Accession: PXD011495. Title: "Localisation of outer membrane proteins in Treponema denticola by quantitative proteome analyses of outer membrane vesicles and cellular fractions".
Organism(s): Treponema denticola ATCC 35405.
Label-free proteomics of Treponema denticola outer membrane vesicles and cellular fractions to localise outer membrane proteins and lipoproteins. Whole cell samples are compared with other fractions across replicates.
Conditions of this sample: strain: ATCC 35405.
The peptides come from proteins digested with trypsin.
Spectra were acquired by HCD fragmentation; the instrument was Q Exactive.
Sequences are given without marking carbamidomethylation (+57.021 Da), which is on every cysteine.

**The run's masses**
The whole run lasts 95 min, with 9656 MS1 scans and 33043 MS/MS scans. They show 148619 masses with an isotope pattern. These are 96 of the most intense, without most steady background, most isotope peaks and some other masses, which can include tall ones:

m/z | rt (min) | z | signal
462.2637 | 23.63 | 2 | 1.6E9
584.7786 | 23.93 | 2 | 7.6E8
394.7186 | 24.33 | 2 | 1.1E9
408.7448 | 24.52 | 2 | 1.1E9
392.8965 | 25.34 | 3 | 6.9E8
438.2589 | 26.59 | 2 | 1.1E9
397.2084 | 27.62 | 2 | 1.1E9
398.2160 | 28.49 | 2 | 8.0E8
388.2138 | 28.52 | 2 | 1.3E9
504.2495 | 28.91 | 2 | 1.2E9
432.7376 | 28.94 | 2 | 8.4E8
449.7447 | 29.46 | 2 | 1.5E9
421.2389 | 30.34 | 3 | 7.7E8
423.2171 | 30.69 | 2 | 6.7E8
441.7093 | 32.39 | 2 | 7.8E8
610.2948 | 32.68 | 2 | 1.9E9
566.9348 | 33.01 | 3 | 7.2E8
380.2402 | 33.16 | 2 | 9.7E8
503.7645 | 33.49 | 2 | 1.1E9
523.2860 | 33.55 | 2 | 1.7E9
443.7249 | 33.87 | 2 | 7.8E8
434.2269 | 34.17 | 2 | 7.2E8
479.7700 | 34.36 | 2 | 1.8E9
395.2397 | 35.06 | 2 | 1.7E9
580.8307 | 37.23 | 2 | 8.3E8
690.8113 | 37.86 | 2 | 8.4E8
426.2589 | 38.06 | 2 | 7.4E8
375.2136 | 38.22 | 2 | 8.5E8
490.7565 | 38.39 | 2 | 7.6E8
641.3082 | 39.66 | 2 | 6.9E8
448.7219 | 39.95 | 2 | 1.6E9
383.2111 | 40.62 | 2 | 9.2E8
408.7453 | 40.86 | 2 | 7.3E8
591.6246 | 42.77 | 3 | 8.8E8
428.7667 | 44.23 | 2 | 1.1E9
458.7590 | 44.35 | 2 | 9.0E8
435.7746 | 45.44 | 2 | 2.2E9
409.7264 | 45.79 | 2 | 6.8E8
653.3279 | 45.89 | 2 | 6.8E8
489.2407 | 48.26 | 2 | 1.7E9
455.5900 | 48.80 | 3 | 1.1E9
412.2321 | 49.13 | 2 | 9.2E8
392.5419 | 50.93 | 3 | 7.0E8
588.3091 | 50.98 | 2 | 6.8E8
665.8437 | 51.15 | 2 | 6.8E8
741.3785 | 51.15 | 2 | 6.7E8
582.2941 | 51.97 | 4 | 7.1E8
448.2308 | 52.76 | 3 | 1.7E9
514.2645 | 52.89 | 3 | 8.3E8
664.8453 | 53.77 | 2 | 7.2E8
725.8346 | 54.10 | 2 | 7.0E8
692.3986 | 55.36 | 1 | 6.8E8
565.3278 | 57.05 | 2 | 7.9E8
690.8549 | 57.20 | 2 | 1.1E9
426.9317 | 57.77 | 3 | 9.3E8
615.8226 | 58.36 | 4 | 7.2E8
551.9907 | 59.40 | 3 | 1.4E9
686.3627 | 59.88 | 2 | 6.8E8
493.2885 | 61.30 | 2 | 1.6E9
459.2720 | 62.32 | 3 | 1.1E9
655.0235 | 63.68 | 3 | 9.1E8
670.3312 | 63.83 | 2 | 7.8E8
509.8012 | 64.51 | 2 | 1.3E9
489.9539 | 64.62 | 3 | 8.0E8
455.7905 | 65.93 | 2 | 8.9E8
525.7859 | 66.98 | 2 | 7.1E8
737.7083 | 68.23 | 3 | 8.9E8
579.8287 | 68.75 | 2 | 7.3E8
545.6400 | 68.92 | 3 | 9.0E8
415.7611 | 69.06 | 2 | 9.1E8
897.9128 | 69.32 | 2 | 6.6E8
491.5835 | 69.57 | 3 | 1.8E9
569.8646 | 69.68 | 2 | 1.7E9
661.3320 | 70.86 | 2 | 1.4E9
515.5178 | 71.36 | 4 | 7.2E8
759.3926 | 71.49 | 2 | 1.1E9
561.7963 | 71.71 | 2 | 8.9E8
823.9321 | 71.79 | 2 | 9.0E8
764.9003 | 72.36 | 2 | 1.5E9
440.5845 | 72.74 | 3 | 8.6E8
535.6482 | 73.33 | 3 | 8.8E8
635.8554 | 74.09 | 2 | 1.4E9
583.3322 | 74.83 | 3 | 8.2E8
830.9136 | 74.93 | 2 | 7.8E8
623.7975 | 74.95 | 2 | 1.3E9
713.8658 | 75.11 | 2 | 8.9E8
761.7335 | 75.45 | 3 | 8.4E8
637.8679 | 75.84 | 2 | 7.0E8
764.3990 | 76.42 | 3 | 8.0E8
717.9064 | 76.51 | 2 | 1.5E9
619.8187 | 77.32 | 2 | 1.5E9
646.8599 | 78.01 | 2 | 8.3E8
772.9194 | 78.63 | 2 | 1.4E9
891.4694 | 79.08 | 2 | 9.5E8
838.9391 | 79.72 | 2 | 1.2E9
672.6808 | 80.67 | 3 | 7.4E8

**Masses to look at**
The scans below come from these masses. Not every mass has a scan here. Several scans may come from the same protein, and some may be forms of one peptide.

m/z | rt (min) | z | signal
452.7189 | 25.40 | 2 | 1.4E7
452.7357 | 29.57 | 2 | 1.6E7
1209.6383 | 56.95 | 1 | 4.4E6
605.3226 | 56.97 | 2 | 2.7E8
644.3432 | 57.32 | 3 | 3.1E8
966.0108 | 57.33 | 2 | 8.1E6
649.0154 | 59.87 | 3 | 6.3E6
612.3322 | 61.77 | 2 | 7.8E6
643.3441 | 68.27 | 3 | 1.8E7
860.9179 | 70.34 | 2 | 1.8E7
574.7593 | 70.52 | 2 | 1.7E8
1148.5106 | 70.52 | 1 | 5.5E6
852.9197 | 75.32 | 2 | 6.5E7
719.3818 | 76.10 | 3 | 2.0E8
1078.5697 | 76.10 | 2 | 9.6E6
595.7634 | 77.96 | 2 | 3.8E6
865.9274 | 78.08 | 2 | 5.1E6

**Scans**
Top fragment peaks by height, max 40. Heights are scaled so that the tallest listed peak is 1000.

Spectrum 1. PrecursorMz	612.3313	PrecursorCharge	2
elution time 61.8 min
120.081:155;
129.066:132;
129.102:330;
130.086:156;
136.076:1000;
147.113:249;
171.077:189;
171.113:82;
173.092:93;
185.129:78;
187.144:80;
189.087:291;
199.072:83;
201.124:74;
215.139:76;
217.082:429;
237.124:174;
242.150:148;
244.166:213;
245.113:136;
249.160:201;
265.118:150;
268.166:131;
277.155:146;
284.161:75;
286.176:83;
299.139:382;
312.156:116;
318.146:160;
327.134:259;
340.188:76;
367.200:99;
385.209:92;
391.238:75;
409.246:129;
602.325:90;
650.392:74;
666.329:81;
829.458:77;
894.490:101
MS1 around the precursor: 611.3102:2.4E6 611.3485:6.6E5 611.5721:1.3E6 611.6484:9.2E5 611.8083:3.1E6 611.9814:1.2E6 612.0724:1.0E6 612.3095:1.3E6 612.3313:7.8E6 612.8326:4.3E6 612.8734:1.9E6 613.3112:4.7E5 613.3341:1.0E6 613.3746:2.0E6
Matches: {"TDLTE[Methyl]IQYVK": 0.85, "something else": 0.15}
From: Lipoprotein, putative (TDE_1072, Q73NT0)
Interpreted peaks:
129.102 y1-H2O
130.086 y1-NH3
136.076 imm Y
147.113 y1
189.087 a2
199.072 b2-H2O
217.082 b2
312.156 b3-H2O
367.200 internal-E[Methyl]IQ-H2O
385.209 internal-E[Methyl]IQ
409.246 y3
650.392 y5
894.490 y7

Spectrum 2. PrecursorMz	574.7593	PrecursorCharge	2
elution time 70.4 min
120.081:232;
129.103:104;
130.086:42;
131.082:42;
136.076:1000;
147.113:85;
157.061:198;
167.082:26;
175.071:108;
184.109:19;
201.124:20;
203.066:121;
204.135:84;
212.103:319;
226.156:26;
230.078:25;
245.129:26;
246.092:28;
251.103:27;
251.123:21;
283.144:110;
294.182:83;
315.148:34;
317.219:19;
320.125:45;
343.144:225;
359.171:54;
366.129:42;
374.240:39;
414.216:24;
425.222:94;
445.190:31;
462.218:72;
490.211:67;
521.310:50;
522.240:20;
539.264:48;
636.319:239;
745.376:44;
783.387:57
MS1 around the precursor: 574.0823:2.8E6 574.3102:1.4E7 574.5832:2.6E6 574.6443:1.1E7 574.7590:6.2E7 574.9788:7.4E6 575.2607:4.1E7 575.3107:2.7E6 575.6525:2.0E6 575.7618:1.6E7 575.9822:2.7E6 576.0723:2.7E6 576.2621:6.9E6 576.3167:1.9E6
Matches: {"SDYFPNMFK": 0.99}
From: Lipoprotein, putative (TDE_1072, Q73NT0)
Interpreted peaks:
120.081 imm F
129.103 y1-H2O
130.086 y1-NH3
136.076 imm Y
147.113 y1
175.071 a2
184.109 internal-PN-CO
203.066 b2
212.103 internal-PN
245.129 internal-FP
246.092 internal-NM
294.182 y2
343.144 internal-PNM
359.171 internal-FPN
366.129 b3
425.222 y3
490.211 internal-FPNM
522.240 y4-NH3
539.264 y4
636.319 y5
783.387 y6

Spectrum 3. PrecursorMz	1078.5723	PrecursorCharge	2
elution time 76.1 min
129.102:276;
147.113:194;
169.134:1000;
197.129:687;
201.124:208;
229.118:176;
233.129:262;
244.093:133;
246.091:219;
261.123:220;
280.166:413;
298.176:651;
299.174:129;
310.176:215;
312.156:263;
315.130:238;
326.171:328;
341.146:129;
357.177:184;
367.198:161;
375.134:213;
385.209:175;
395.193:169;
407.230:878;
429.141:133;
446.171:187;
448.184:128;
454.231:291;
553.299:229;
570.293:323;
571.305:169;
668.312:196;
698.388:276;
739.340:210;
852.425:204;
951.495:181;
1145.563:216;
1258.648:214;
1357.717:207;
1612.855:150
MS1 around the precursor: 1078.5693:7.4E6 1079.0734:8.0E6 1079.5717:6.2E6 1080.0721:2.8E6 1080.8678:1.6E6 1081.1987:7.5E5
Matches: {"IDPVTSSVVLANFDKYPYK": 0.99}
From: Lipoprotein, putative (TDE_1072, Q73NT0)
Interpreted peaks:
129.102 y1-H2O
147.113 y1
201.124 a2
229.118 b2
298.176 a3
299.174 internal-LAN
310.176 y2
312.156 internal-DPV
326.171 b3
385.209 internal-PVTS
407.230 y3
448.184 internal-ANFD
570.293 y4
698.388 y5
1145.563 y9
1258.648 y10
1357.717 y11

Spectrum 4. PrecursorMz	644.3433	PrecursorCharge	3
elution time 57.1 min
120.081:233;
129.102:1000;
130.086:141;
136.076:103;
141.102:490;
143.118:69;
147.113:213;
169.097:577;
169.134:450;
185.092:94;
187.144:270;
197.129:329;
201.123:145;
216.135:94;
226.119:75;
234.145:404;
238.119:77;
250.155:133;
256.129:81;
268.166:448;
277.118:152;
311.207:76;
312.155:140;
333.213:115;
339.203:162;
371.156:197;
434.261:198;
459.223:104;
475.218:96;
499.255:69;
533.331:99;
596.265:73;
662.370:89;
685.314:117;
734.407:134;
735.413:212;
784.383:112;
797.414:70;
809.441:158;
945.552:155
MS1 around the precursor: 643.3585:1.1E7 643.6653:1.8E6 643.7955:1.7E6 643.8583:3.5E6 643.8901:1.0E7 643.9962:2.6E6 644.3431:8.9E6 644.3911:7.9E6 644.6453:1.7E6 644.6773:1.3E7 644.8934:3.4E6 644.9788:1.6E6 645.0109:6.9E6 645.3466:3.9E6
Matches: {"APVAPSADKDAVFEVTVSK": 0.99}
From: Lipoprotein, putative (TDE_1072, Q73NT0)
Interpreted peaks:
120.081 imm F
129.102 y1-H2O
130.086 y1-NH3
141.102 a2
147.113 y1
169.097 b2
169.134 internal-PV-CO
185.092 internal-PS
197.129 internal-PV
201.123 internal-VT
216.135 y2-H2O
234.145 y2
238.119 internal-APS-H2O
250.155 b3-H2O
256.129 internal-APS
268.166 b3
277.118 internal-FE
311.207 a4
333.213 y3
339.203 b4
371.156 internal-PSAD
434.261 y4
499.255 internal-PSADK
533.331 y5
662.370 y6
809.441 y7

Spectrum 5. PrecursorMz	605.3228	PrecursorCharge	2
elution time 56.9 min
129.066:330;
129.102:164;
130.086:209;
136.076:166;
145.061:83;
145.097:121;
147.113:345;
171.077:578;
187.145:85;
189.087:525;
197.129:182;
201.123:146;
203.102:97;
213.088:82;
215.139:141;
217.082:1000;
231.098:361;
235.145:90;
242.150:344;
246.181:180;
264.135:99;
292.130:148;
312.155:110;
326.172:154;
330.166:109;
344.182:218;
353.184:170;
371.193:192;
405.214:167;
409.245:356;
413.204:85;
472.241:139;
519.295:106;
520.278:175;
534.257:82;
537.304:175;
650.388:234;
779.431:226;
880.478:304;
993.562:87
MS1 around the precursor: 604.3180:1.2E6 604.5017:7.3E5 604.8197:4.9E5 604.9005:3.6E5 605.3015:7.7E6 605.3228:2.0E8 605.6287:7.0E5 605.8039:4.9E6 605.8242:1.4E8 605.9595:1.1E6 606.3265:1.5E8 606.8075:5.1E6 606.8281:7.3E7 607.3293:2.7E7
Relative to scan 1, the neutral mass is about 14.02 Da lighter. The peaks in common include scan 1's b2, y1, y3 and y5. Shifted by that mass: scan 1's y7 to 880.478.
Matches: {"TDLTEIQYVK": 0.99}
From: Lipoprotein, putative (TDE_1072, Q73NT0)
Interpreted peaks:
129.102 y1-H2O
130.086 y1-NH3
136.076 imm Y
147.113 y1
187.145 internal-LT-CO
189.087 a2
197.129 internal-LT-H2O
203.102 internal-TE-CO
213.088 internal-TE-H2O
215.139 internal-LT
217.082 b2
231.098 internal-TE
242.150 internal-IQ
246.181 y2
264.135 internal-QY-CO
292.130 internal-QY
312.155 b3-H2O
326.172 internal-LTE-H2O
330.166 b3
344.182 internal-LTE
353.184 internal-EIQ-H2O
371.193 internal-EIQ
405.214 internal-IQY
409.245 y3
413.204 b4-H2O
472.241 internal-TEIQ
519.295 y4-H2O
520.278 y4-NH3
534.257 internal-EIQY
537.304 y4
650.388 y5
779.431 y6
880.478 y7
993.562 y8

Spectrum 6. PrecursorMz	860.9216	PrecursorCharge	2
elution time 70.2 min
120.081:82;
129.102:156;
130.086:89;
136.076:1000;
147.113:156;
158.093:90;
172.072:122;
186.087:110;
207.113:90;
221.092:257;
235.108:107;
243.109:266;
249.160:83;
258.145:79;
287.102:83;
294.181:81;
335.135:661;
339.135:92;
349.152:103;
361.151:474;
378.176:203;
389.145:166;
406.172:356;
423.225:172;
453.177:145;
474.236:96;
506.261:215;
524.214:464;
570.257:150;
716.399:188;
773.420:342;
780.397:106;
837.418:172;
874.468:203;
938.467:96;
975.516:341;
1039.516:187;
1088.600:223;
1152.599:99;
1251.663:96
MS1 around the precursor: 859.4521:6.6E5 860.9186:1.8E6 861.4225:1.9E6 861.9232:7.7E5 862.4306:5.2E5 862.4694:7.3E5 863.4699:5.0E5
Matches: {"YGNAYITTGPLM[Oxidation]FEK": 0.99}
From: Lipoprotein, putative (TDE_1072, Q73NT0)
Interpreted peaks:
120.081 imm F
129.102 y1-H2O
130.086 y1-NH3
136.076 imm Y
147.113 y1
158.093 internal-NA-CO
172.072 internal-GN
186.087 internal-NA
207.113 internal-AY-CO
221.092 b2
235.108 internal-AY
243.109 internal-GNA
258.145 y2-H2O
335.135 b3
349.152 internal-NAY
378.176 a4
389.145 b4-NH3
406.172 b4
423.225 y3
506.261 y4-CH4SO
570.257 y4
716.399 y6-CH4SO
773.420 y7-CH4SO
780.397 y6
837.418 y7
874.468 y8-CH4SO
938.467 y8
975.516 y9-CH4SO
1039.516 y9
1088.600 y10-CH4SO
1152.599 y10
1251.663 y11-CH4SO

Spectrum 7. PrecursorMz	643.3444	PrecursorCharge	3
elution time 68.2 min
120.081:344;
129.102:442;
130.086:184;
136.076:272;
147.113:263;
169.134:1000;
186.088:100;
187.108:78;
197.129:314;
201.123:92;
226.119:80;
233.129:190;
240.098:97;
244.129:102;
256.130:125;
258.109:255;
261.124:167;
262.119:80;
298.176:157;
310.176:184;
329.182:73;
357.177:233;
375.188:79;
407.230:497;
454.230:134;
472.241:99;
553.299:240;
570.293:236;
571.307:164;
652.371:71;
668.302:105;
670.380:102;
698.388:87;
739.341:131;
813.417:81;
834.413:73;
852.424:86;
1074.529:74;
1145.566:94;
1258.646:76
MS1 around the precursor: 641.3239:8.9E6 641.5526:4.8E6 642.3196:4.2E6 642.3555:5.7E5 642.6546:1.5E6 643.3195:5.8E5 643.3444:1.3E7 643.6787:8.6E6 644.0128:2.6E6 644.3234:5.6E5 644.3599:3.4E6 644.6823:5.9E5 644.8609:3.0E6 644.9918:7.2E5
Compared with scan 3, this peptide measures about 228.12 Da lighter. Recurring here: that scan's y1, y2, y3, y4, y5, y9 and y10.
Matches: {"PVTSSVVLANFDKYPYK": 0.99}
From: Lipoprotein, putative (TDE_1072, Q73NT0)
Interpreted peaks:
120.081 imm F
129.102 y1-H2O
130.086 y1-NH3
136.076 imm Y
147.113 y1
169.134 a2
186.088 internal-AN
187.108 internal-SV
197.129 b2
201.123 internal-VT
233.129 internal-YP-CO
244.129 internal-DK
261.124 internal-YP
262.119 internal-NF
298.176 b3
310.176 y2
375.188 internal-VTSS
407.230 y3
454.230 b5-H2O
472.241 b5
553.299 b6-H2O
570.293 y4
571.307 b6
652.371 b7-H2O
670.380 b7
698.388 y5
813.417 y6
1074.529 y8
1145.566 y9
1258.646 y10

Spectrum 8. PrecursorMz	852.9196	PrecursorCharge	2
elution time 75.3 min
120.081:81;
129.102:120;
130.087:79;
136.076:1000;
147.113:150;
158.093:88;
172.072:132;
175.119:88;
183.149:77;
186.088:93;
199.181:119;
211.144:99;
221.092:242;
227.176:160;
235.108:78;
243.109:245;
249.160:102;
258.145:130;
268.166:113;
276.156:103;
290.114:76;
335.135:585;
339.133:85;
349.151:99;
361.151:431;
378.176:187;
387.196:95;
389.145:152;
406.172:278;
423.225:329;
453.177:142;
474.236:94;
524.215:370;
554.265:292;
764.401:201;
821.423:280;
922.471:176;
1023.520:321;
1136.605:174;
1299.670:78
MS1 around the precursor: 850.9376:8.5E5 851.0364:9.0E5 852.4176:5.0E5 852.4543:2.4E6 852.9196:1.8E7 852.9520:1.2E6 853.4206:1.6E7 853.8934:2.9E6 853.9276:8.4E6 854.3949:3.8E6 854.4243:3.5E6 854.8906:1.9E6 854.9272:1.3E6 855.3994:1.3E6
Relative to scan 6, the neutral mass is about 16.00 Da lighter. The peaks in common include that scan's b2, b3, b4, y1 and y3. Moved by the same mass: that scan's y4 to 554.265, y6 to 764.401, y7 to 821.423, y8 to 922.471, y9 to 1023.520.
Matches: {"YGNAYITTGPLMFEK": 0.99}
From: Lipoprotein, putative (TDE_1072, Q73NT0)
Interpreted peaks:
120.081 imm F
129.102 y1-H2O
130.087 y1-NH3
136.076 imm Y
147.113 y1
158.093 internal-NA-CO
172.072 internal-GN
183.149 internal-PL-CO
186.088 internal-NA
211.144 internal-PL
221.092 b2
235.108 internal-AY
243.109 internal-GNA
258.145 y2-H2O
268.166 internal-GPL
276.156 y2
335.135 b3
349.151 internal-NAY
378.176 a4
389.145 b4-NH3
406.172 b4
423.225 y3
554.265 y4
764.401 y6
821.423 y7
922.471 y8
1023.520 y9
1136.605 y10
1299.670 y11

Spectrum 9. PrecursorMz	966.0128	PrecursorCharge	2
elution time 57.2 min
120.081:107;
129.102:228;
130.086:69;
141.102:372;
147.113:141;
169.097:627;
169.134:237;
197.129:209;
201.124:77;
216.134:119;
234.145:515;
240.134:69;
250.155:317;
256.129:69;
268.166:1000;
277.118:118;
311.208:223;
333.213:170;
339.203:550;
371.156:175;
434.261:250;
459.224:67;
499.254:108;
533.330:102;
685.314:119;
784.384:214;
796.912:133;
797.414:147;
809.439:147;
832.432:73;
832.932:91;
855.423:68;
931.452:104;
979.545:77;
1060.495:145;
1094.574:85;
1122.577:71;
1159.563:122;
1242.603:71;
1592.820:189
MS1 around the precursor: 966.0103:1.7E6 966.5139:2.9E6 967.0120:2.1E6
Same neutral mass as scan 4, at another charge and at about the same time. Shared peaks include that scan's b3, b4, y1, y2, y3, y4, y5 and y7.
Matches: {"APVAPSADKDAVFEVTVSK": 0.99}
From: Lipoprotein, putative (TDE_1072, Q73NT0)
Interpreted peaks:
120.081 imm F
129.102 y1-H2O
130.086 y1-NH3
141.102 a2
147.113 y1
169.097 b2
169.134 internal-PV-CO
197.129 internal-PV
201.124 internal-VT
216.134 y2-H2O
234.145 y2
250.155 b3-H2O
256.129 internal-APS
268.166 b3
277.118 internal-FE
311.208 a4
333.213 y3
339.203 b4
371.156 internal-PSAD
434.261 y4
499.254 internal-PSADK
533.330 y5
796.912 y15++
797.414 y15++ 13C
809.439 y7
832.432 y16++
832.932 y16++ 13C
979.545 y9
1094.574 y10
1122.577 b12
1592.820 y15

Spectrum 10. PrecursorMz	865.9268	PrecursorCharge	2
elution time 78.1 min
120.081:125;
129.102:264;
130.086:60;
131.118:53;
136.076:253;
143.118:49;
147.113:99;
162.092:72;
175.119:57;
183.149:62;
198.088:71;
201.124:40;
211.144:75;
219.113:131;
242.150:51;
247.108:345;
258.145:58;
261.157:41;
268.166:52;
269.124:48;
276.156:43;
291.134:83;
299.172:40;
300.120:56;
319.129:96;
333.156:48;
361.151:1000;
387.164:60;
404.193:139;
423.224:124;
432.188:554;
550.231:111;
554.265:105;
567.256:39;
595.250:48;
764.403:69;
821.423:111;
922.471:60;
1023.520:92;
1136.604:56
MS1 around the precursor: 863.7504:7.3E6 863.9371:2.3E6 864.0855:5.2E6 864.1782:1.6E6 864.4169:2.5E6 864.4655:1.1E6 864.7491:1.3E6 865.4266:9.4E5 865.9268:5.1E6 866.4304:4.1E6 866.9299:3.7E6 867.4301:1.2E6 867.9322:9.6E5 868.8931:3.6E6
Compared with scan 8, the neutral mass is about 26.01 Da heavier. The peaks in common include that scan's y2, y3, y4, y6, y7, y8, y9 and y10. Shifted by that mass: that scan's b2 to 247.108, b3 to 361.151, b4 to 432.188.
Matches: {"[Delta:H(2)C(2)]-YGNAYITTGPLMFEK": 0.90}
From: Lipoprotein, putative (TDE_1072, Q73NT0)
Interpreted peaks:
120.081 imm F
129.102 y1-H2O
130.086 y1-NH3
136.076 imm Y
147.113 y1
162.092 a1
183.149 internal-PL-CO
211.144 internal-PL
219.113 a2
247.108 b2
258.145 y2-H2O
268.166 internal-GPL
276.156 y2
333.156 a3
361.151 b3
404.193 a4
423.224 y3
432.188 b4
554.265 y4
567.256 a5
595.250 b5
764.403 y6
821.423 y7
922.471 y8
1023.520 y9
1136.604 y10

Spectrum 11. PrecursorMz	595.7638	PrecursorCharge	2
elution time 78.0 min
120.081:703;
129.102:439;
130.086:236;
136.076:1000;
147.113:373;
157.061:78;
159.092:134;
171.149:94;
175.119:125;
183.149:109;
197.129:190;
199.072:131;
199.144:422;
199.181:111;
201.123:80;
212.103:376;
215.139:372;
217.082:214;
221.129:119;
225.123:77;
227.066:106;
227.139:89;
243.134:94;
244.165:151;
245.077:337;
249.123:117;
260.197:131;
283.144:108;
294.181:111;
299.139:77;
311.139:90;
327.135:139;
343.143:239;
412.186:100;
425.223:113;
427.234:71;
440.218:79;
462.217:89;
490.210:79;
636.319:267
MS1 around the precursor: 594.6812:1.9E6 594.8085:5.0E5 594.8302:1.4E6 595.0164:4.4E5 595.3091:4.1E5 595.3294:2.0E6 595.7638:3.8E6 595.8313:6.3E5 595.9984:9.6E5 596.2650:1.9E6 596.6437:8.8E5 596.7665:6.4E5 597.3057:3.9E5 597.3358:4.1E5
Relative to scan 2, the neutral mass is about 42.01 Da heavier. Shared peaks include scan 2's y1, y2, y3 and y5. Shifted by that mass: that scan's b2 to 245.077.
Matches: {"[Acetyl]-SDYFPNMFK": 0.80, "something else": 0.20}
From: Lipoprotein, putative (TDE_1072, Q73NT0), if the peptide is right
Interpreted peaks:
120.081 imm F
129.102 y1-H2O
130.086 y1-NH3
136.076 imm Y
147.113 y1
212.103 internal-PN
217.082 a2
227.066 b2-H2O
245.077 b2
283.144 internal-YF-CO
294.181 y2
311.139 internal-YF
343.143 internal-PNM
425.223 y3
490.210 internal-FPNM
636.319 y5

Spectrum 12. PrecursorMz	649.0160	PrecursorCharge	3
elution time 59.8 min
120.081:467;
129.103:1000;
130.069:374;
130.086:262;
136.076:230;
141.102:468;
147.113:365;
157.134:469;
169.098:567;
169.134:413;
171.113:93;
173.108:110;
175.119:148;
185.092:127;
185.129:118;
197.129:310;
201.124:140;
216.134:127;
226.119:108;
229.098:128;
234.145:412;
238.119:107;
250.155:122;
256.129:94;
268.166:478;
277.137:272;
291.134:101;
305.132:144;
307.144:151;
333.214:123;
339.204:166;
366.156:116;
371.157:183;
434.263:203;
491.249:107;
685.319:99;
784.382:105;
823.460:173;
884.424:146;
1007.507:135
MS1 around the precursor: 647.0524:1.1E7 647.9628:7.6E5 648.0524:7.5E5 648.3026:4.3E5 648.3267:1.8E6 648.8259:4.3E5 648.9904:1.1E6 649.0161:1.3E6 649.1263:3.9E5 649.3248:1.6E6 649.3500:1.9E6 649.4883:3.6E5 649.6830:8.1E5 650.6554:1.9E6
Matches: {"APVAPSADKDAVFE[Methyl]VTVSK": 0.40, "something else": 0.60}
From: Lipoprotein, putative (TDE_1072, Q73NT0), if the peptide is right
Interpreted peaks:
120.081 imm F
129.103 y1-H2O
130.086 y1-NH3
141.102 a2
147.113 y1
169.098 b2
169.134 internal-PV-CO
171.113 internal-VA
185.092 internal-PS
197.129 internal-PV
201.124 internal-VT
216.134 y2-H2O
234.145 y2
238.119 internal-APS-H2O
250.155 b3-H2O
256.129 internal-APS
268.166 b3
291.134 internal-FE[Methyl]
333.214 y3
339.204 b4
371.157 internal-PSAD
434.263 y4
491.249 internal-FE[Methyl]VT
823.460 y7

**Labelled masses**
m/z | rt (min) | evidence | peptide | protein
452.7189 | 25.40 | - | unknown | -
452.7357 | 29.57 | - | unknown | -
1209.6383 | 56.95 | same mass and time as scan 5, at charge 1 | TDLTEIQYVK | Lipoprotein, putative (Q73NT0)
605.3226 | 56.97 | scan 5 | TDLTEIQYVK | Lipoprotein, putative (Q73NT0)
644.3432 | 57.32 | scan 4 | APVAPSADKDAVFEVTVSK | Lipoprotein, putative (Q73NT0)
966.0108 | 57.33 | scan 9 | APVAPSADKDAVFEVTVSK | Lipoprotein, putative (Q73NT0)
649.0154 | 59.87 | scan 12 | APVAPSADKDAVFE[Methyl]VTVSK (only a guess) | Lipoprotein, putative (Q73NT0), if the peptide is right
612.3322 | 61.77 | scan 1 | TDLTE[Methyl]IQYVK | Lipoprotein, putative (Q73NT0)
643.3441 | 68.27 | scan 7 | PVTSSVVLANFDKYPYK | Lipoprotein, putative (Q73NT0)
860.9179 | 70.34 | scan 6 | YGNAYITTGPLM[Oxidation]FEK | Lipoprotein, putative (Q73NT0)
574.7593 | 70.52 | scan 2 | SDYFPNMFK | Lipoprotein, putative (Q73NT0)
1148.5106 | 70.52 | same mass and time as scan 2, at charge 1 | SDYFPNMFK | Lipoprotein, putative (Q73NT0)
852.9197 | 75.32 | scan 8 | YGNAYITTGPLMFEK | Lipoprotein, putative (Q73NT0)
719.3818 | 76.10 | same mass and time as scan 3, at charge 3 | IDPVTSSVVLANFDKYPYK | Lipoprotein, putative (Q73NT0)
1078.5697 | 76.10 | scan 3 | IDPVTSSVVLANFDKYPYK | Lipoprotein, putative (Q73NT0)
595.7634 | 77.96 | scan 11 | [Acetyl]-SDYFPNMFK (uncertain) | Lipoprotein, putative (Q73NT0), if the peptide is right
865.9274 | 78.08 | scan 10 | [Delta:H(2)C(2)]-YGNAYITTGPLMFEK | Lipoprotein, putative (Q73NT0)

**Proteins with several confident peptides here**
- Scans 1, 2, 3, 4, 5, 6, 7, 8, 9 and 10: 6 peptides of Lipoprotein, putative (TDE_1072, Q73NT0). These scans cover residues 718-789 of its 871 residues. Scans 11 and 12 may belong here too.